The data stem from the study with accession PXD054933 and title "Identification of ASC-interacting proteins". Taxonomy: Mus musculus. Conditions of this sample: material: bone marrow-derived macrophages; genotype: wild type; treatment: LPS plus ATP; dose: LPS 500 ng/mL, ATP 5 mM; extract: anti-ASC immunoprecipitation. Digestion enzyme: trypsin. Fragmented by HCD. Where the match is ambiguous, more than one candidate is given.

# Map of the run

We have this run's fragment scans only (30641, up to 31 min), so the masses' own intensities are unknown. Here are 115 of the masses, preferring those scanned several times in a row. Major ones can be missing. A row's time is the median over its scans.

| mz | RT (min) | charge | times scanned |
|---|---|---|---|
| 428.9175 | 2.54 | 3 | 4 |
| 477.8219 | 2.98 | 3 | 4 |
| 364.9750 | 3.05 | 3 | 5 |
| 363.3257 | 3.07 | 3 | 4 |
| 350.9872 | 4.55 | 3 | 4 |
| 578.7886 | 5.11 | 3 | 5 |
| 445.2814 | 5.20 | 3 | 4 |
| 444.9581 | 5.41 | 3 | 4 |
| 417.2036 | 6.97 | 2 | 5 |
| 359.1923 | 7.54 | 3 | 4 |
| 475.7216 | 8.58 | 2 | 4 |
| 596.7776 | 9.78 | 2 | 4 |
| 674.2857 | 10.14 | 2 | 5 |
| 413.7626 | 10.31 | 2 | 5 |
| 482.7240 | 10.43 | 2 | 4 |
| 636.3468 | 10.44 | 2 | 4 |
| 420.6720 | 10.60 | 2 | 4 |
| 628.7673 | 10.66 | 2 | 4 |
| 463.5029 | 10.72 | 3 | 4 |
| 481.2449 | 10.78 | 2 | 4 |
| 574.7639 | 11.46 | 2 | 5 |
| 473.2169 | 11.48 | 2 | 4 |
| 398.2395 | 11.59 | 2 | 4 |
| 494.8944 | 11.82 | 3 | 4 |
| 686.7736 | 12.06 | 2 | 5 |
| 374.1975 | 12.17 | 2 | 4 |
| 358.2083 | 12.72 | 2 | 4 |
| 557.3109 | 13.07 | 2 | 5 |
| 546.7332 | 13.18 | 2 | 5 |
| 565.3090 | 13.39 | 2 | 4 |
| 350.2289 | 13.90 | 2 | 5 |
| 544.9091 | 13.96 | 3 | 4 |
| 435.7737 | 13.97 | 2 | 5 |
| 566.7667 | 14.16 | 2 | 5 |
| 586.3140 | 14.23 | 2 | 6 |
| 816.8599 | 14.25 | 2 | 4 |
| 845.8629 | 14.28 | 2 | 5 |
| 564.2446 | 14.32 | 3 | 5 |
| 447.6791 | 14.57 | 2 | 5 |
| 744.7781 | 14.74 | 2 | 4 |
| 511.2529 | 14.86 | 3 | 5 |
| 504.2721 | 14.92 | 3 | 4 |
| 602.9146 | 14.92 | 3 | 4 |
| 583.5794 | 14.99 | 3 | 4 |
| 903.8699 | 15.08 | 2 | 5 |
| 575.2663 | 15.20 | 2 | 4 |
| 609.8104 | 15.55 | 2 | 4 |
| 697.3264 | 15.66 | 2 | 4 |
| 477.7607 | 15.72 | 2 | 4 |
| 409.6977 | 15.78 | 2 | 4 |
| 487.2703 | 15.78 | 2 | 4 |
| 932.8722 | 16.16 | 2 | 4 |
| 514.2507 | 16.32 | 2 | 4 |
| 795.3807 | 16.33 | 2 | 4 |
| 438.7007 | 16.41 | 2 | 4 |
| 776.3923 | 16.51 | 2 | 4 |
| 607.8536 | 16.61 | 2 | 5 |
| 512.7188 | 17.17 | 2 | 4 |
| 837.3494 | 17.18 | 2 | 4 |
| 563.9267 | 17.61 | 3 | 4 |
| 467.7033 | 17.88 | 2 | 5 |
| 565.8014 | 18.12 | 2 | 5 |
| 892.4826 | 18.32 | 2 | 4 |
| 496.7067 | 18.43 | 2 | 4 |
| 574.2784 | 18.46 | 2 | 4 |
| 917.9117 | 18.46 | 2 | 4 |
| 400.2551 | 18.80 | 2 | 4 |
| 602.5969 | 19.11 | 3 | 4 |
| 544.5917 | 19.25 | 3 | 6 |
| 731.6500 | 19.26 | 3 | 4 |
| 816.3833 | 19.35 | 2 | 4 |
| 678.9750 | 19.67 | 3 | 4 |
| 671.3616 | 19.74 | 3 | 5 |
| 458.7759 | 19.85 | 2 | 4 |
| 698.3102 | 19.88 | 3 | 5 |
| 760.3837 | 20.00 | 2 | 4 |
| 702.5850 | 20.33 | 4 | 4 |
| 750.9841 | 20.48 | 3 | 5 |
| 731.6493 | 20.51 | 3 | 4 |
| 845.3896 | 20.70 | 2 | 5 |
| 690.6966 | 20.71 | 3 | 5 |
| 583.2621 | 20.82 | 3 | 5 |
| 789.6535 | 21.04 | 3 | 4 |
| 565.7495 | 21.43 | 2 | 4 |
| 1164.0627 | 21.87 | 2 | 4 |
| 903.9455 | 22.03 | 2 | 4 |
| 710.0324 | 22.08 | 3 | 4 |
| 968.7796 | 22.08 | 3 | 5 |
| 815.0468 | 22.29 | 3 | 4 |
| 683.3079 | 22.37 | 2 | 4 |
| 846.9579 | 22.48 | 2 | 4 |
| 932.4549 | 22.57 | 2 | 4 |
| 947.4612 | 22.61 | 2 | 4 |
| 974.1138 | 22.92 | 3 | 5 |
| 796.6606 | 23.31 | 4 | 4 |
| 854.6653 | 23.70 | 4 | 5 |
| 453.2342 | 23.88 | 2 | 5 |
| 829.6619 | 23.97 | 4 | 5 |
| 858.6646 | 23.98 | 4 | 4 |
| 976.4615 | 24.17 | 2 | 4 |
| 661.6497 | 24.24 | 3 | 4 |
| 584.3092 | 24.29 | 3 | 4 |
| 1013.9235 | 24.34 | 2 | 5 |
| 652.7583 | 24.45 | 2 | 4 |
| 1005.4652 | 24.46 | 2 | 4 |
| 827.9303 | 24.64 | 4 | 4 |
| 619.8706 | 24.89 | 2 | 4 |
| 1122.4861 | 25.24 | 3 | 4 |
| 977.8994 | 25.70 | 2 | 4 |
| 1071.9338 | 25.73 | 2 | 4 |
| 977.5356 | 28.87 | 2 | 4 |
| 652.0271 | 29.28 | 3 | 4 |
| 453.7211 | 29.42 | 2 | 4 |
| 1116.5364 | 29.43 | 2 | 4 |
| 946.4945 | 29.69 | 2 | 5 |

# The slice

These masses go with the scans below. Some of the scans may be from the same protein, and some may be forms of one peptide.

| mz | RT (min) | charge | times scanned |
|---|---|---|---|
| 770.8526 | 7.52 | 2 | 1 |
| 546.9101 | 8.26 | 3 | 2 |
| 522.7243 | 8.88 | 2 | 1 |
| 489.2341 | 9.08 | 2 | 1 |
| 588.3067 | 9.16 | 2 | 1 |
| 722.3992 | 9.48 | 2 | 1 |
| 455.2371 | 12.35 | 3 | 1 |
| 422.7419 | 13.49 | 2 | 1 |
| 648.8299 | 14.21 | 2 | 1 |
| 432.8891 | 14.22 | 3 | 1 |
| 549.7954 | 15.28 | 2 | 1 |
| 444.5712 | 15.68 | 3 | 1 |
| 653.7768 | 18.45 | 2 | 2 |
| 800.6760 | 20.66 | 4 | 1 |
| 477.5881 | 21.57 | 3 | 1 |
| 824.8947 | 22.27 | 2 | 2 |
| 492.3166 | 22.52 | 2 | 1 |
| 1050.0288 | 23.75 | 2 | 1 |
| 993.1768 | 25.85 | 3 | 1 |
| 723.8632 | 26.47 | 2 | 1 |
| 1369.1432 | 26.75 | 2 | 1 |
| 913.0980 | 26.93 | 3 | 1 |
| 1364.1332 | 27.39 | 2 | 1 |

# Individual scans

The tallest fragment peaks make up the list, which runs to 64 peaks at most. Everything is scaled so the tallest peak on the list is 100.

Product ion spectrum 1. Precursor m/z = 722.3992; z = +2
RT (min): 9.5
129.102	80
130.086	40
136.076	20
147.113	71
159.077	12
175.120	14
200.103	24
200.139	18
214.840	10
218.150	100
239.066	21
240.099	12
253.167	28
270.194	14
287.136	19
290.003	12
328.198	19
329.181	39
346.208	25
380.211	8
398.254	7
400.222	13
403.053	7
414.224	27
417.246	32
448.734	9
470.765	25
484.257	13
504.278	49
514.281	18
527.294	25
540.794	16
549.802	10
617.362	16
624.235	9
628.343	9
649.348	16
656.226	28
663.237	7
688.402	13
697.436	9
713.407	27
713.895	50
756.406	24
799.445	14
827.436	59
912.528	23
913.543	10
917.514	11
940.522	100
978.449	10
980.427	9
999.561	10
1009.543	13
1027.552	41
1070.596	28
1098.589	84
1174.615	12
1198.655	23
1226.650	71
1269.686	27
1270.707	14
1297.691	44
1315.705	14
Marked peaks: 147.113 y1, 218.150 y2, 346.208 y3, 417.246 y4, 504.278 y5, 617.362 y6, 688.402 y7, 917.514 y9, 1174.615 y11, 270.194 b2, 398.254 b3, 527.294 b4, 628.343 b5, 756.406 b6, 827.436 b7, 414.224 b7^2, 940.522 b8, 470.765 b8^2, 1027.552 b9, 514.281 b9^2, 1098.589 b10, 549.802 b10^2, 1226.650 b11, 1297.691 b12, 649.348 b12^2, 129.102 y1-H2O, 130.086 y1-NH3, 200.139 y2-H2O, 328.198 y3-H2O, 329.181 y3-NH3, 400.222 y4-NH3, 253.167 b2-NH3, 1009.543 b9-H2O, 540.794 b10-H2O^2, 799.445 a7, 912.528 a8, 999.561 a9, 1070.596 a10, 1198.655 a11, 1269.686 a12, 713.895 precursor-NH3^2, 159.077 internal SA, 200.103 internal QA, 287.136 internal SAQ
Candidates, best first:
1) LRQETQALSAQAK: confident
Protein: Coiled-coil domain-containing protein 88B (Ccdc88b, Q4QRL3)

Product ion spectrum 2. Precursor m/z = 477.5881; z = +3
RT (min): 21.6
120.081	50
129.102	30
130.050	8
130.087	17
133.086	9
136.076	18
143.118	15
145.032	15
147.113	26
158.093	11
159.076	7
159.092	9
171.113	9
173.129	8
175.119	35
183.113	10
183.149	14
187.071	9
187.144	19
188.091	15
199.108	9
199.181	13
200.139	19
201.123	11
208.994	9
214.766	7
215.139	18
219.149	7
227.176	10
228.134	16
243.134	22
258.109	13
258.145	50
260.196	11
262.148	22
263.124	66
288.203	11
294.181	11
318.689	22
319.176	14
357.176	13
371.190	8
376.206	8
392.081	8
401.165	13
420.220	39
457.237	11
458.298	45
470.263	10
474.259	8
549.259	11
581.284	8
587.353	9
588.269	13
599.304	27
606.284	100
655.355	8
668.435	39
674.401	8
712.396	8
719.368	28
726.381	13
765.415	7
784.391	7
Marked peaks: 175.119 y1, 262.148 y2, 319.176 y3, 420.220 y4, 549.259 y5, 606.284 y6, 719.368 y7, 243.134 b2, 470.263 b4, 599.304 b5, 712.396 b6, 158.093 y1-NH3, 588.269 y6-H2O, 215.139 a2, 357.176 internal EVQ, 371.190 internal QEL
Candidates, best first:
1) IEVQELLGETGSR: confident
Protein: Coiled-coil domain-containing protein 88B (Ccdc88b, Q4QRL3)

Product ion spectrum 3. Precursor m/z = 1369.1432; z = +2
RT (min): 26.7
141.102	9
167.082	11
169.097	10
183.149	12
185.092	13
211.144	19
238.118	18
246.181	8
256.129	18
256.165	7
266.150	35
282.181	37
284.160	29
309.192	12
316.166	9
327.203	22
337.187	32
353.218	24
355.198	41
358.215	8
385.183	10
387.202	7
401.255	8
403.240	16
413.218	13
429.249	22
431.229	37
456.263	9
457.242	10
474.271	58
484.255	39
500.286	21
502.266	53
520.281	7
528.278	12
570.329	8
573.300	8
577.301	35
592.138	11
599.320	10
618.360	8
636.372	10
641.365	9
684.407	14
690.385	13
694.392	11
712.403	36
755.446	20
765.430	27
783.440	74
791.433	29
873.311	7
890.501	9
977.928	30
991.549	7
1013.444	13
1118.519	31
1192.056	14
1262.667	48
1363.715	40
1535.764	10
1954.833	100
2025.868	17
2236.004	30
Marked peaks: 246.181 y2, 520.281 y4, 577.301 y5, 690.385 y6, 791.433 y7, 890.501 y8, 991.549 y9, 1262.667 y12, 1363.715 y13, 1535.764 y15, 1954.833 y18, 977.928 y18^2, 2025.868 y19, 1013.444 y19^2, 2236.004 y21, 1118.519 y21^2, 1192.056 y22^2, 169.097 b2, 256.129 b3, 355.198 b4, 502.266 b5, 599.320 b6, 712.403 b7, 783.440 b8, 238.118 b3-H2O, 337.187 b4-H2O, 484.255 b5-H2O, 694.392 b7-H2O, 765.430 b8-H2O, 141.102 a2, 327.203 a4, 474.271 a5, 684.407 a7, 755.446 a8, 167.082 internal PS-H2O, 183.149 internal PL-CO, 185.092 internal PS, 211.144 internal PL, 266.150 internal PSV-H2O, 282.181 internal PLA, 284.160 internal PSV, 358.215 internal FPL, 429.249 internal FPLA, 431.229 internal PSVF, 528.278 internal PSVFP, 592.138 internal PC[+58.0055]C[+58.0055]GD, 641.365 internal PSVFPL
Candidates, best first:
1) APSVFPLAPC[+58.0055]C[+58.0055]GDTPSSTVTLGC[+58.0055]LVK: fairly confident

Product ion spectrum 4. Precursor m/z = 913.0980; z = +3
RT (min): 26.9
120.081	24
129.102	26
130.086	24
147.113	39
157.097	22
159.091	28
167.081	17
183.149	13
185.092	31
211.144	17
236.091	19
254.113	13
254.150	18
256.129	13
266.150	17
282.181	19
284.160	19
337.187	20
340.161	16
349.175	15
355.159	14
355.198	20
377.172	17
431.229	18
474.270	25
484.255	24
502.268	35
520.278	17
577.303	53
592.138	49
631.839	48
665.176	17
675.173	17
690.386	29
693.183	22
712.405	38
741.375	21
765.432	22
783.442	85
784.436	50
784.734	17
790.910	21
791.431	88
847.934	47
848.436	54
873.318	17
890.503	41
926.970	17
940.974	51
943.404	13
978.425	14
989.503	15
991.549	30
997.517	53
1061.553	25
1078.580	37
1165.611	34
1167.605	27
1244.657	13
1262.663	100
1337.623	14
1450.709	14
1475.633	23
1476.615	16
The same neutral mass as scan 3, at another charge and at about the same time. Shared peaks include that scan's b8, y4, y5, y6, y7, y8, y9 and y12.
Marked peaks: 147.113 y1, 520.278 y4, 577.303 y5, 690.386 y6, 791.431 y7, 890.503 y8, 991.549 y9, 1078.580 y10, 1165.611 y11, 1262.663 y12, 631.839 y12^2, 256.129 b3, 355.198 b4, 502.268 b5, 712.405 b7, 783.442 b8, 1475.633 b14, 129.102 y1-H2O, 130.086 y1-NH3, 1061.553 y10-NH3, 1244.657 y12-H2O, 337.187 b4-H2O, 484.255 b5-H2O, 765.432 b8-H2O, 474.270 a5, 157.097 internal PS-CO, 167.081 internal PS-H2O, 183.149 internal PL-CO, 185.092 internal PS, 211.144 internal PL, 266.150 internal PSV-H2O, 282.181 internal PLA, 284.160 internal PSV, 431.229 internal PSVF, 592.138 internal PC[+58.0055]C[+58.0055]GD, 693.183 internal PC[+58.0055]C[+58.0055]GDT, 120.081 F immonium
Candidates, best first:
1) APSVFPLAPC[+58.0055]C[+58.0055]GDTPSSTVTLGC[+58.0055]LVK: fairly confident

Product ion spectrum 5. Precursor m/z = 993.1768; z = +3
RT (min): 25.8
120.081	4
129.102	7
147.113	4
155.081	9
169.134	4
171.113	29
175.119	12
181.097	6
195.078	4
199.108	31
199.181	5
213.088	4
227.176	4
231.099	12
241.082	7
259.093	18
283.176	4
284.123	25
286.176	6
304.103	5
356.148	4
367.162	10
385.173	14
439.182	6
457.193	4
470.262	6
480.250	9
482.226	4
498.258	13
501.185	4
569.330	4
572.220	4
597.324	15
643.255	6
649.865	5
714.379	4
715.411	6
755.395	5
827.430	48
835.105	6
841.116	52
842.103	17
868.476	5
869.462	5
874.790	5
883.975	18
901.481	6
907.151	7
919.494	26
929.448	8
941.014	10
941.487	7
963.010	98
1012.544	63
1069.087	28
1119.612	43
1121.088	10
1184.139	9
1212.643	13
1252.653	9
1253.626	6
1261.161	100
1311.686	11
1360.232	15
Marked peaks: 175.119 y1, 715.411 y6, 649.865 y11^2, 714.379 y12^2, 827.430 y14^2, 883.975 y15^2, 919.494 y16^2, 963.010 y17^2, 1012.544 y18^2, 1069.087 y19^2, 1119.612 y20^2, 1184.139 y21^2, 1212.643 y22^2, 1261.161 y23^2, 1311.686 y24^2, 907.151 y25^3, 259.093 b2, 356.148 b3, 457.193 b4, 1252.653 y23-NH3^2, 241.082 b2-H2O, 439.182 b4-H2O, 231.099 a2, 155.081 internal PG, 171.113 internal VA, 181.097 internal PT-H2O, 199.108 internal PT, 284.123 internal PGE, 385.173 internal TPGE, 482.226 internal PTPGE, 498.258 internal PGETL, 597.324 internal PGETLV
Candidates, best first:
1) EEPTPGETLVSAIPEEQALRDEVAQLR: confident
Protein: Coiled-coil domain-containing protein 88B (Ccdc88b, Q4QRL3)

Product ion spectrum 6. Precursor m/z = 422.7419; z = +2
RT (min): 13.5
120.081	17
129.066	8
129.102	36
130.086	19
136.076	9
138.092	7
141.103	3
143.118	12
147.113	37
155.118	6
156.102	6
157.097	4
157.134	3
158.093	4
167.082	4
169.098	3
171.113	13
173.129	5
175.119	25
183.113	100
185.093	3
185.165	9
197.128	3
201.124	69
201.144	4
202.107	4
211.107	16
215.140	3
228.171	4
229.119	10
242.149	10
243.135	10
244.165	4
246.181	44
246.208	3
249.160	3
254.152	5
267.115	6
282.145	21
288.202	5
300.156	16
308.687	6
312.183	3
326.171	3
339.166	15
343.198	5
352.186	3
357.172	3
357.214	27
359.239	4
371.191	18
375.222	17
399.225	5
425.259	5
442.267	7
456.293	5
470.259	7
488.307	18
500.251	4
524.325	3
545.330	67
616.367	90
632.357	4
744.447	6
Marked peaks: 147.113 y1, 246.181 y2, 375.222 y3, 488.307 y4, 545.330 y5, 616.367 y6, 308.687 y6^2, 229.119 b2, 300.156 b3, 470.259 b5, 129.102 y1-H2O, 130.086 y1-NH3, 228.171 y2-H2O, 357.214 y3-H2O, 211.107 b2-H2O, 282.145 b3-H2O, 339.166 b4-H2O, 201.124 a2, 442.267 a5, 129.066 internal AG, 143.118 internal VA-CO, 171.113 internal VA, 215.140 internal LE-CO, 242.149 internal AGL, 243.135 internal LE, 371.191 internal AGLE, 399.225 internal GLEV
Candidates, best first:
1) EVAGLEVK: confident
Protein: Coiled-coil domain-containing protein 88B (Ccdc88b, Q4QRL3)

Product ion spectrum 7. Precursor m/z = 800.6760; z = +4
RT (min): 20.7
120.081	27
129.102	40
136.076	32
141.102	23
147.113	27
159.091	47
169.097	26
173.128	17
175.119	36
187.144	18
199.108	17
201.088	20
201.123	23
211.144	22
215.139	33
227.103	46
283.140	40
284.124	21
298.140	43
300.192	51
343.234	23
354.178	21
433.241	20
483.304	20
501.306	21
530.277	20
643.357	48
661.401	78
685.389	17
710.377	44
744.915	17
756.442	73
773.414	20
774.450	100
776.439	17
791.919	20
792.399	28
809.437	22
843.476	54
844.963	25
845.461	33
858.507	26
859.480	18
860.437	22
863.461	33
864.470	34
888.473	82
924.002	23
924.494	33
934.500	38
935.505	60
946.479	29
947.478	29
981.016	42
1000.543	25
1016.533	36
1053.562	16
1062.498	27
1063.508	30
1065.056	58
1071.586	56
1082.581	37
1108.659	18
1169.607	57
Marked peaks: 147.113 y1, 433.241 y4, 858.507 y8, 1108.659 y10, 744.915 y14^2, 809.437 y15^2, 844.963 y16^2, 888.473 y17^2, 924.002 y18^2, 981.016 y19^2, 1016.533 y20^2, 1065.056 y21^2, 710.377 y21^3, 227.103 b2, 298.140 b3, 774.450 b7, 1000.543 b9, 1071.586 b10, 791.919 b16^2, 934.500 b19^2, 129.102 y1-H2O, 201.123 y2-NH3, 530.277 b5-H2O, 643.357 b6-H2O, 756.442 b7-H2O, 1053.562 b10-H2O, 199.108 a2, 141.102 internal PA-CO, 169.097 internal PA, 187.144 internal LT-CO, 201.088 internal EA, 211.144 internal LP, 215.139 internal LT, 283.140 internal PAN, 354.178 internal APAN, 845.461 y16^2 isotope
Candidates, best first:
1) EPAHLLLPEAPANASAEGVSHHLALQLTNAK: confident
Protein: Coiled-coil domain-containing protein 88B (Ccdc88b, Q4QRL3)

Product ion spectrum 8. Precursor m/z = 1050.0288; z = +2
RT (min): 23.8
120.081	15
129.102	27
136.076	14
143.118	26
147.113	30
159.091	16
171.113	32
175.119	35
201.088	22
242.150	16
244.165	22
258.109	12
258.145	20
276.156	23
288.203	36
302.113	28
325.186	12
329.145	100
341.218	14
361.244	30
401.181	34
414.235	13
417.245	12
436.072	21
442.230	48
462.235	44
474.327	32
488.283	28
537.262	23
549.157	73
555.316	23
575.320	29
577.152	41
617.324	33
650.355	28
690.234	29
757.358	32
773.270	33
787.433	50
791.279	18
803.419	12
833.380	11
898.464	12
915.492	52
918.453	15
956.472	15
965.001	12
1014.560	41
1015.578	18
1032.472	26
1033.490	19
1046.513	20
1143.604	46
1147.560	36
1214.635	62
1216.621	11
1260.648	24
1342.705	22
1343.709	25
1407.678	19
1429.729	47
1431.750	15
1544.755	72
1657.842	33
Marked peaks: 175.119 y1, 288.203 y2, 417.245 y3, 488.283 y4, 617.324 y5, 787.433 y7, 915.492 y8, 1014.560 y9, 1143.604 y10, 1214.635 y11, 1342.705 y12, 1429.729 y13, 1544.755 y14, 1657.842 y15, 201.088 b2, 329.145 b3, 442.230 b4, 555.316 b5, 956.472 b9, 898.464 y8-NH3, 414.235 a4, 143.118 internal GL-CO, 171.113 internal GL, 242.150 internal QL, 258.109 internal EQ, 1343.709 y12 isotope
Candidates, best first:
1) AEQLLDSQAEVQGLEAEIR: fairly confident
Protein: Coiled-coil domain-containing protein 88B (Ccdc88b, Q4QRL3)

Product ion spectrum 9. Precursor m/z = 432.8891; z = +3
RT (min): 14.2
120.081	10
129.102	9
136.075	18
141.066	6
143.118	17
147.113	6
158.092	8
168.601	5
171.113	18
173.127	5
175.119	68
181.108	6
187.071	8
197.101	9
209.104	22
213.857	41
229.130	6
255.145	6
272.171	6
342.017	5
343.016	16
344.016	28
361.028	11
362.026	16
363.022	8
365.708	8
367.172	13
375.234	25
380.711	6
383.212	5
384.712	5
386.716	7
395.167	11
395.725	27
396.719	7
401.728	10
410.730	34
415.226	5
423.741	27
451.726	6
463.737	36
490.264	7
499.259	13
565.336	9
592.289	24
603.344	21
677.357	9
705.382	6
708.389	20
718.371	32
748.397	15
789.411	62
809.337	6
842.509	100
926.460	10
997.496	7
Marked peaks: 175.119 y1, 375.234 y3, 490.264 y4, 603.344 y5, 718.371 y6, 789.411 y7, 926.460 y8, 463.737 y8^2, 997.496 y9, 499.259 y9^2, 592.289 y11^2, 171.113 b2, 158.092 y1-NH3, 143.118 a2, 395.167 internal GEAH
Candidates, best first:
1) LGEAHADLDSLR: confident
Protein: Coiled-coil domain-containing protein 88B (Ccdc88b, Q4QRL3)

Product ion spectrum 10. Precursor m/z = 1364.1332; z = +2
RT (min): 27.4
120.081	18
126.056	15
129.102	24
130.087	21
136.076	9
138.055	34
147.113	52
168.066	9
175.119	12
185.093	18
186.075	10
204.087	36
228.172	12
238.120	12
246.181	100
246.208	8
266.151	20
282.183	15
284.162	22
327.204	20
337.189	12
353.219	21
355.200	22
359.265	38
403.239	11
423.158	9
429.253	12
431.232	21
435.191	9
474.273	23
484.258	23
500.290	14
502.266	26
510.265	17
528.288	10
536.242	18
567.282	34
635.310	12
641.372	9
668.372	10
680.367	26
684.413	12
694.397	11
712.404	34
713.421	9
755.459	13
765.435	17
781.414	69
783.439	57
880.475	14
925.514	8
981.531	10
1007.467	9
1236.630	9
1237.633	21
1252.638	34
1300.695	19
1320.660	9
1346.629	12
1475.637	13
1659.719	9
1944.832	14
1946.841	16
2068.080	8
Marked peaks: 147.113 y1, 246.181 y2, 359.265 y3, 510.265 y4, 567.282 y5, 680.367 y6, 781.414 y7, 981.531 y9, 1252.638 y12, 1944.832 y18, 355.200 b4, 502.266 b5, 712.404 b7, 783.439 b8, 1475.637 b14, 1659.719 b16, 1946.841 b19, 129.102 y1-H2O, 130.087 y1-NH3, 228.172 y2-H2O, 238.120 b3-H2O, 337.189 b4-H2O, 484.258 b5-H2O, 694.397 b7-H2O, 765.435 b8-H2O, 327.204 a4, 474.273 a5, 684.413 a7, 185.093 internal PS, 266.151 internal PSV-H2O, 282.183 internal PLA, 284.162 internal PSV, 423.158 internal TLGC[+47.9847], 429.253 internal FPLA, 431.232 internal PSVF, 435.191 internal LGC[+47.9847]L, 120.081 F immonium
Candidates, best first:
1) APSVFPLAPC[+58.0055]C[+58.0055]GDTPSSTVTLGC[+47.9847]LVK: tentative

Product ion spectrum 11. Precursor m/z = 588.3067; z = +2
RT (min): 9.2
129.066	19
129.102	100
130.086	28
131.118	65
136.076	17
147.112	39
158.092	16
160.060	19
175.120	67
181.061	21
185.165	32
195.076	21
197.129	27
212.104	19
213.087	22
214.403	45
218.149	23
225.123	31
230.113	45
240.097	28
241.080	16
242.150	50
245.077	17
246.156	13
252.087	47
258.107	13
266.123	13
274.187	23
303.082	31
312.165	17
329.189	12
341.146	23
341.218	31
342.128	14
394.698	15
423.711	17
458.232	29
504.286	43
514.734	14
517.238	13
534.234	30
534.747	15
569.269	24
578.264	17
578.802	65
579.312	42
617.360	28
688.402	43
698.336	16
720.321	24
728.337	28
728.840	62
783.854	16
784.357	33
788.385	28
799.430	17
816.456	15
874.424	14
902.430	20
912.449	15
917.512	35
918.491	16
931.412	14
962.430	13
Marked peaks: 147.112 y1, 218.149 y2, 504.286 y5, 617.360 y6, 688.402 y7, 816.456 y8, 917.512 y9, 258.107 b2, 129.102 y1-H2O, 130.086 y1-NH3, 799.430 y8-NH3, 240.097 b2-H2O, 241.080 b2-NH3, 341.146 b3-H2O, 342.128 b3-NH3, 230.113 a2, 578.802 precursor-H2O^2
Candidates, best first:
1) QETQALSAQAK via the M+1 peak: confident
Protein: Coiled-coil domain-containing protein 88B (Ccdc88b, Q4QRL3)

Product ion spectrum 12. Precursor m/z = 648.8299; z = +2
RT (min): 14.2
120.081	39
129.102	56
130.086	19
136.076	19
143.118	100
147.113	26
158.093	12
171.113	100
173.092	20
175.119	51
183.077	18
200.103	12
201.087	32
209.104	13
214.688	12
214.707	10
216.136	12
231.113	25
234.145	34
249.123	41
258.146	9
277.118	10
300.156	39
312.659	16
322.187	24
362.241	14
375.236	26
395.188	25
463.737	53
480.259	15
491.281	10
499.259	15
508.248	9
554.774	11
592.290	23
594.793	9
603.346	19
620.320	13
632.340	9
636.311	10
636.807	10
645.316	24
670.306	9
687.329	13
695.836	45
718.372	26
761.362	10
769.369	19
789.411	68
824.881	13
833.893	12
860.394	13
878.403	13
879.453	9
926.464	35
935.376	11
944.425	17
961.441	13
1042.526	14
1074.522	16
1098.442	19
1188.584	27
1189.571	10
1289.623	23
Same neutral mass as scan 9, in a different charge state and at about the same time. Recurring here: that scan's y3, y5, y6, y7, y8, y8^2, y9^2 and y11^2.
Marked peaks: 175.119 y1, 375.236 y3, 603.346 y5, 718.372 y6, 789.411 y7, 926.464 y8, 463.737 y8^2, 499.259 y9^2, 592.290 y11^2, 171.113 b2, 300.156 b3, 508.248 b5, 158.093 y1-NH3, 554.774 y10-H2O^2, 143.118 a2, 480.259 a5
Candidates, best first:
1) LGEAHADLDSLR: confident
Protein: Coiled-coil domain-containing protein 88B (Ccdc88b, Q4QRL3)

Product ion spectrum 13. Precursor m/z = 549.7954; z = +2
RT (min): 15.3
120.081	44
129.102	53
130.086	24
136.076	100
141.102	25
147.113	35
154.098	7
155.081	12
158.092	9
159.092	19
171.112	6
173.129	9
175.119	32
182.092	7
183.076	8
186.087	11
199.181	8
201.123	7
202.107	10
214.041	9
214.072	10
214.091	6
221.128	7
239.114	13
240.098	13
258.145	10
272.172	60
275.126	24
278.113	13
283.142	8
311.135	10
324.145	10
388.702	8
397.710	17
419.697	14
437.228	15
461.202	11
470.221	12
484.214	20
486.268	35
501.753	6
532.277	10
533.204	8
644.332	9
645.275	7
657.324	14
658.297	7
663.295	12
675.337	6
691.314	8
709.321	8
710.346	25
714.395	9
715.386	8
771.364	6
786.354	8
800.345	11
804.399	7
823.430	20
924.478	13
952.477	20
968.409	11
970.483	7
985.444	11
Marked peaks: 147.113 y1, 183.076 b2, 710.346 b6, 823.430 b7, 952.477 b8, 129.102 y1-H2O, 130.086 y1-NH3, 258.145 y2-H2O, 155.081 a2, 924.478 a8
Candidates, best first:
1) [Gln->pyro-Glu]-QALREELEK: fairly confident
Protein: Coiled-coil domain-containing protein 88B (Ccdc88b, Q4QRL3)

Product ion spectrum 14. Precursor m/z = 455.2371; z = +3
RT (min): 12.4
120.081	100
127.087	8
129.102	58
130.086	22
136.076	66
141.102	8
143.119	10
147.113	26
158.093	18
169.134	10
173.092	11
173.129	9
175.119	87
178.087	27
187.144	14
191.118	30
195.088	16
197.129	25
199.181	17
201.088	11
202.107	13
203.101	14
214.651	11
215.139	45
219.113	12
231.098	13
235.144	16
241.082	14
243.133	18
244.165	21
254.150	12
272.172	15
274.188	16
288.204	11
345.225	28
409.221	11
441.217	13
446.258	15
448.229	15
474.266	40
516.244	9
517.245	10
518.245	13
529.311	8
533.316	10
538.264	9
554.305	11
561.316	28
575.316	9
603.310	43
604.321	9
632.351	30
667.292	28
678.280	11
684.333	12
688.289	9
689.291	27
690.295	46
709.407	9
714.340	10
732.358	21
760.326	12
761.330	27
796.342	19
Marked peaks: 175.119 y1, 274.188 y2, 345.225 y3, 474.266 y4, 603.310 y5, 732.358 y6, 195.088 b2, 448.229 b5, 561.316 b6, 632.351 b7, 158.093 y1-NH3, 714.340 y6-H2O, 533.316 a6, 254.150 internal PVG
Candidates, best first:
1) GHPVGLAEEEAVR: confident
Protein: Tripartite motif-containing protein 14 (Trim14, Q8BVW3)

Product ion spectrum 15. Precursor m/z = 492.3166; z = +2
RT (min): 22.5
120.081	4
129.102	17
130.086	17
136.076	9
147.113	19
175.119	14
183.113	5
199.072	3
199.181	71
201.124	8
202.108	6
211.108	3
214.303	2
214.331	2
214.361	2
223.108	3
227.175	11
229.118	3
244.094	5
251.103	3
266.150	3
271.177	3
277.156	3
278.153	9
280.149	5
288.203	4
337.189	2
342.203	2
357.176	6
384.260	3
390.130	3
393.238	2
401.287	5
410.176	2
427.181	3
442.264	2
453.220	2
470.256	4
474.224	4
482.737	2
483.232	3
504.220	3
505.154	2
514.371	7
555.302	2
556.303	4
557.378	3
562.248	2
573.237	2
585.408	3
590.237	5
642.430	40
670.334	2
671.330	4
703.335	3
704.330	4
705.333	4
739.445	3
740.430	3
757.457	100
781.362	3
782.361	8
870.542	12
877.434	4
Marked peaks: 175.119 y1, 288.203 y2, 401.287 y3, 514.371 y4, 585.408 y5, 642.430 y6, 757.457 y7, 870.542 y8, 227.175 b2, 342.203 b3, 470.256 b5, 271.177 y2-NH3, 384.260 y3-NH3, 739.445 y7-H2O, 740.430 y7-NH3, 199.181 a2, 442.264 a5, 201.124 internal ID-CO, 229.118 internal ID, 244.094 internal DGA, 357.176 internal IDGA
Candidates, best first:
1) LIDGALLLR: confident
Protein: Coiled-coil domain-containing protein 88B (Ccdc88b, Q4QRL3)

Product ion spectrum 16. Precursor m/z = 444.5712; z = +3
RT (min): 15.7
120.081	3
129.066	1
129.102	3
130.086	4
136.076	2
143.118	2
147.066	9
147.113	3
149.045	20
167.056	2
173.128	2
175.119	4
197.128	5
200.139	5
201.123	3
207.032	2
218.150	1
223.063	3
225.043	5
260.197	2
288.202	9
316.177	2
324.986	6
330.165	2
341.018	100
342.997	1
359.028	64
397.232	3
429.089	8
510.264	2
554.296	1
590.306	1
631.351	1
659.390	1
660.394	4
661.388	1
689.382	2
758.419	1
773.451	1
Marked peaks: no ion series assigned
Candidates, best first: unassigned

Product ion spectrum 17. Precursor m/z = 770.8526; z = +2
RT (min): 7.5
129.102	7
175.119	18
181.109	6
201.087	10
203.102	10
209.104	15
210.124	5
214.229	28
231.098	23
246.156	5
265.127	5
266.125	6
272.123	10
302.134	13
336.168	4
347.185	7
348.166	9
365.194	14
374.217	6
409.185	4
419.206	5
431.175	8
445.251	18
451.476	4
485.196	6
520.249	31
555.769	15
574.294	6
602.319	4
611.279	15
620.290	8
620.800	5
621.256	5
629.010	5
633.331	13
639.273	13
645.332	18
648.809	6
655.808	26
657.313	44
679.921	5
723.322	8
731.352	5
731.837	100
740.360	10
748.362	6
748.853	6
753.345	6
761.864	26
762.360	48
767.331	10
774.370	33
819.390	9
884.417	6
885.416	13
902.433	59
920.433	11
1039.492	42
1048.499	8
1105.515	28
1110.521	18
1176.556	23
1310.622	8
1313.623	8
Marked peaks: 175.119 y1, 246.156 y2, 374.217 y3, 445.251 y4, 574.294 y5, 645.332 y6, 774.370 y7, 902.433 y8, 1039.492 y9, 520.249 y9^2, 1110.521 y10, 555.769 y10^2, 620.290 y11^2, 655.808 y12^2, 231.098 b2, 302.134 b3, 431.175 b4, 639.273 b6, 767.331 b7, 884.417 y8-H2O, 611.279 y11-H2O^2, 621.256 b6-H2O, 203.102 a2, 181.109 internal AH-CO, 201.087 internal EA, 209.104 internal AH, 266.125 internal HQ, 272.123 internal AEA, 409.185 internal AEAH
Candidates, best first:
1) TEAEAHQEAEAQAR: confident
Protein: Coiled-coil domain-containing protein 88B (Ccdc88b, Q4QRL3)

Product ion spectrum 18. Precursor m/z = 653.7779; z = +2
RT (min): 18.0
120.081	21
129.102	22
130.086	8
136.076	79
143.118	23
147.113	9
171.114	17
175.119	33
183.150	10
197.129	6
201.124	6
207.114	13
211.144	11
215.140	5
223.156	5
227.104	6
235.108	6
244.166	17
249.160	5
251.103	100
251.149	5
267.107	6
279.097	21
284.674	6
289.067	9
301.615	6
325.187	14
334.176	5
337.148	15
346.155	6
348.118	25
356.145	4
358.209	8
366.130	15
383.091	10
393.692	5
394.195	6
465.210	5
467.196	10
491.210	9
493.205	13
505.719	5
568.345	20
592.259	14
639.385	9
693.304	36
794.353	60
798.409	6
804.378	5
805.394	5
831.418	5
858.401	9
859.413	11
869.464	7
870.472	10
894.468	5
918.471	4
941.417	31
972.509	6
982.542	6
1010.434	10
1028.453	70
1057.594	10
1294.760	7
Marked peaks: no ion series assigned
Candidates, best first: unassigned

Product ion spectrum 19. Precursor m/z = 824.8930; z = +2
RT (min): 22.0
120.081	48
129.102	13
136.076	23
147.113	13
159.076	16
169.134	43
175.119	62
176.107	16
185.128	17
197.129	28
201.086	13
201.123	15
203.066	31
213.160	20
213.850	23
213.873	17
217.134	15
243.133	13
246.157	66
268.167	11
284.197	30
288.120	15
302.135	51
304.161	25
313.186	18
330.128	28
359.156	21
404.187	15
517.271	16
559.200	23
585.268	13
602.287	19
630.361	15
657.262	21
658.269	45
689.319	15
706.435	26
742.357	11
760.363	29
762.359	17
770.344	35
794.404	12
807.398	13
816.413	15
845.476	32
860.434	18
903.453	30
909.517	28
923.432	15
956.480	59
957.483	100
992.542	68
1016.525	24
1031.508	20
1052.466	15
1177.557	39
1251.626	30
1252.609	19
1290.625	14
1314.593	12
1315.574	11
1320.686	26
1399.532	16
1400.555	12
Marked peaks: 175.119 y1, 246.157 y2, 816.413 y7, 903.453 y8, 1016.525 y9, 1177.557 y10, 1290.625 y11, 159.076 b2, 288.120 b3, 359.156 b4
Candidates, best first:
1) SAEALC[+58.0055]LSEELAQAR: fairly confident
Protein: Coiled-coil domain-containing protein 88B (Ccdc88b, Q4QRL3)
Probably mixed in: IAQLEEELEEEQGNTELINDR (3+), giving 185.128 b2, 313.186 b3, 404.187 y3, 517.271 y4, 630.361 y5, 1031.508 y9

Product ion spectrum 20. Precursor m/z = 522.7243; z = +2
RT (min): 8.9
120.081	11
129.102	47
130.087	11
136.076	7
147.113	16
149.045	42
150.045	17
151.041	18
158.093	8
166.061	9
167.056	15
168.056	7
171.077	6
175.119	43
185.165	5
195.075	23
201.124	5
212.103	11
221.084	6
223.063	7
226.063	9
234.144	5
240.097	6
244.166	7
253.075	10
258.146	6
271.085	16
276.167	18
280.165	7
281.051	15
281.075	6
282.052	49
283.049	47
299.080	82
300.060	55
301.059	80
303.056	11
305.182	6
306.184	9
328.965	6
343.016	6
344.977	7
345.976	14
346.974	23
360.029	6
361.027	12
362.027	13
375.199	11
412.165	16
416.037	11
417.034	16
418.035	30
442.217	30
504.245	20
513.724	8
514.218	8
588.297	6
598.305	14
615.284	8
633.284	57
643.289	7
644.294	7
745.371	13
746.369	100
Marked peaks: 175.119 y1, 375.199 y3, 504.245 y4, 633.284 y5, 746.369 y6, 442.217 y7^2, 299.080 b2, 412.165 b3, 158.093 y1-NH3, 271.085 a2, 513.724 precursor-H2O^2
Candidates, best first:
1) C[+58.0055]HLEEAER: fairly confident
Protein: Coiled-coil domain-containing protein 88B (Ccdc88b, Q4QRL3)

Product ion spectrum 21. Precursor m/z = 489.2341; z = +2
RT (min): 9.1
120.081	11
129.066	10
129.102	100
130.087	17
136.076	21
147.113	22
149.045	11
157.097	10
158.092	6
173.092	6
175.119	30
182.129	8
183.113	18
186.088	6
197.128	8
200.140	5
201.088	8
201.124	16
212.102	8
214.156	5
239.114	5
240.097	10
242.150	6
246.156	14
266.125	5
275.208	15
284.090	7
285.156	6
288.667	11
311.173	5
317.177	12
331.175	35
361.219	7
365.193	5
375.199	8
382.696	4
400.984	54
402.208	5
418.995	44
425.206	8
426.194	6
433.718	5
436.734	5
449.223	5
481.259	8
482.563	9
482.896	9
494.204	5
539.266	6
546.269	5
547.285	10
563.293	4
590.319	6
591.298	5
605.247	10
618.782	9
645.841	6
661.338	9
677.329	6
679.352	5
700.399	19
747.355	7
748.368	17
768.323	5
Marked peaks: no ion series assigned
Candidates, best first: unidentified

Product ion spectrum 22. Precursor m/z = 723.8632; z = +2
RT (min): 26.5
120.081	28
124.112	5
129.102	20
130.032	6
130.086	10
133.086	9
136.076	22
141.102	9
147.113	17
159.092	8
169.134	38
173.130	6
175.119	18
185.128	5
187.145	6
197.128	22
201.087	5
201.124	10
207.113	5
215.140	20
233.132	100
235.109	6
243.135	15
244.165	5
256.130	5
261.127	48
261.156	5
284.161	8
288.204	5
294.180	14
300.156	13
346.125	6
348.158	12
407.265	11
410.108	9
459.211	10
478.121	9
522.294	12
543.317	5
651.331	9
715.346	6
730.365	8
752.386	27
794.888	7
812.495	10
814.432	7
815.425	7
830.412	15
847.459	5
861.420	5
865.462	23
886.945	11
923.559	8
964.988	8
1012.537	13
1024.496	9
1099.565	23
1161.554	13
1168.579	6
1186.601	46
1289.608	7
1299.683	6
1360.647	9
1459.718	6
Marked peaks: 147.113 y1, 294.180 y2, 407.265 y3, 522.294 y4, 651.331 y5, 752.386 y6, 865.462 y7, 1012.537 y8, 1099.565 y9, 1186.601 y10, 1299.683 y11, 261.127 b2, 348.158 b3, 129.102 y1-H2O, 130.086 y1-NH3, 847.459 y7-H2O, 1168.579 y10-H2O, 197.128 b2-CH4SO, 284.161 b3-CH4SO, 233.132 a2, 715.346 precursor-NH3^2, 173.130 internal LS-CO, 187.145 internal LT-CO, 201.124 internal LS, 207.113 internal SF-CO, 215.140 internal LT, 235.109 internal SF, 346.125 internal TED, 459.211 internal LTED, 120.081 F immonium
Candidates, best first:
1) M[Oxidation]LSSFLTEDLFK: confident
Protein: Aminopeptidase N (Anpep, P97449)

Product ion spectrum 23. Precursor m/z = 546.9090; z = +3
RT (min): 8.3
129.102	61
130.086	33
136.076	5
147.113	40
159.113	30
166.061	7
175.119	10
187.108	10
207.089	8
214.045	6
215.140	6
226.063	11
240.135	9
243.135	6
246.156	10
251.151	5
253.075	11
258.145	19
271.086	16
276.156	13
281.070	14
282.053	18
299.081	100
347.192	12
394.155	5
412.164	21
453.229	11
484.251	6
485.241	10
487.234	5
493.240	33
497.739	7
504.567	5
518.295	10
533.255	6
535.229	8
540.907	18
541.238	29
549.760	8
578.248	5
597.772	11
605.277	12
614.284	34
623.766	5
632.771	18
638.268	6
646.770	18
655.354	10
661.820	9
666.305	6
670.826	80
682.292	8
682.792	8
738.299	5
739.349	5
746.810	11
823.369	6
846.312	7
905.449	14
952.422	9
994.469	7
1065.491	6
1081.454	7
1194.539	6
Compared with scan 20, the neutral mass is about 594.27 Da heavier. Recurring here: that scan's b2 and b3. Shifted by that mass, divided by the ion's charge: that scan's y7^2 to 739.349 (y12^2 here).
Marked peaks: 147.113 y1, 276.156 y2, 347.192 y3, 484.251 y4, 485.241 y8^2, 549.760 y9^2, 614.284 y10^2, 670.826 y11^2, 739.349 y12^2, 493.240 y12^3, 299.081 b2, 412.164 b3, 646.770 b10^2, 682.292 b11^2, 746.810 b12^2, 129.102 y1-H2O, 130.086 y1-NH3, 258.145 y2-H2O, 605.277 y10-H2O^2, 661.820 y11-H2O^2, 281.070 b2-H2O, 394.155 b3-H2O, 738.299 b12-NH3^2, 271.086 a2, 540.907 precursor-H2O^3, 541.238 precursor-NH3^3, 215.140 internal LE-CO, 243.135 internal LE, 251.151 internal HL, 682.792 b11^2 isotope
Candidates, best first:
1) C[+58.0055]HLEEAEREHAEK: fairly confident
Protein: Coiled-coil domain-containing protein 88B (Ccdc88b, Q4QRL3)

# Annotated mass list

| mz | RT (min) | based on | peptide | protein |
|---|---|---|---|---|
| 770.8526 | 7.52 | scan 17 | TEAEAHQEAEAQAR | Ccdc88b |
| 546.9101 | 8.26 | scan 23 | C[+58.0055]HLEEAEREHAEK | Ccdc88b |
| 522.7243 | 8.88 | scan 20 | C[+58.0055]HLEEAER | Ccdc88b |
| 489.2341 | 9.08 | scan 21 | unassigned | - |
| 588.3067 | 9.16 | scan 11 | QETQALSAQAK via the M+1 peak | Ccdc88b |
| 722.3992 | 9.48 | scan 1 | LRQETQALSAQAK | Ccdc88b |
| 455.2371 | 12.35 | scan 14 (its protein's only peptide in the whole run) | GHPVGLAEEEAVR | Trim14 (rests on one peptide) |
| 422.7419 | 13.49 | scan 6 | EVAGLEVK | Ccdc88b |
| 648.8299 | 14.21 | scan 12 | LGEAHADLDSLR | Ccdc88b |
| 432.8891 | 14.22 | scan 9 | LGEAHADLDSLR | Ccdc88b |
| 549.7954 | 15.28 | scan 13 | [Gln->pyro-Glu]-QALREELEK | Ccdc88b |
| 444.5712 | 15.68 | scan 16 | unassigned | - |
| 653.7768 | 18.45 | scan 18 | unassigned | - |
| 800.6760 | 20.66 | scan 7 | EPAHLLLPEAPANASAEGVSHHLALQLTNAK | Ccdc88b |
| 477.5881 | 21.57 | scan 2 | IEVQELLGETGSR | Ccdc88b |
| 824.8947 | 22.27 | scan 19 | SAEALC[+58.0055]LSEELAQAR | Ccdc88b |
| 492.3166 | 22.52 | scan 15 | LIDGALLLR | Ccdc88b |
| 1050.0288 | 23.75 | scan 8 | AEQLLDSQAEVQGLEAEIR | Ccdc88b |
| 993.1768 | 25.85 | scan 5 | EEPTPGETLVSAIPEEQALRDEVAQLR | Ccdc88b |
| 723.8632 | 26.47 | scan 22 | M[Oxidation]LSSFLTEDLFK | Anpep |
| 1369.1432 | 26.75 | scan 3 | APSVFPLAPC[+58.0055]C[+58.0055]GDTPSSTVTLGC[+58.0055]LVK | - |
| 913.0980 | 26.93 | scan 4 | APSVFPLAPC[+58.0055]C[+58.0055]GDTPSSTVTLGC[+58.0055]LVK | - |
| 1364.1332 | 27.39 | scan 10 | APSVFPLAPC[+58.0055]C[+58.0055]GDTPSSTVTLGC[+47.9847]LVK (only a guess) | - |

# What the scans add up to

- Scans 1, 2, 5, 6, 7, 8, 9, 11, 12, 13, 15, 17, 19, 20 and 23: 14 peptides of Coiled-coil domain-containing protein 88B (Ccdc88b, Q4QRL3). These scans cover residues 60-68, 239-269, 283-301, 303-315, 403-414, 619-631, 717-743, 745-752, 764-778, 780-793 and 860-881 of its 1481 residues.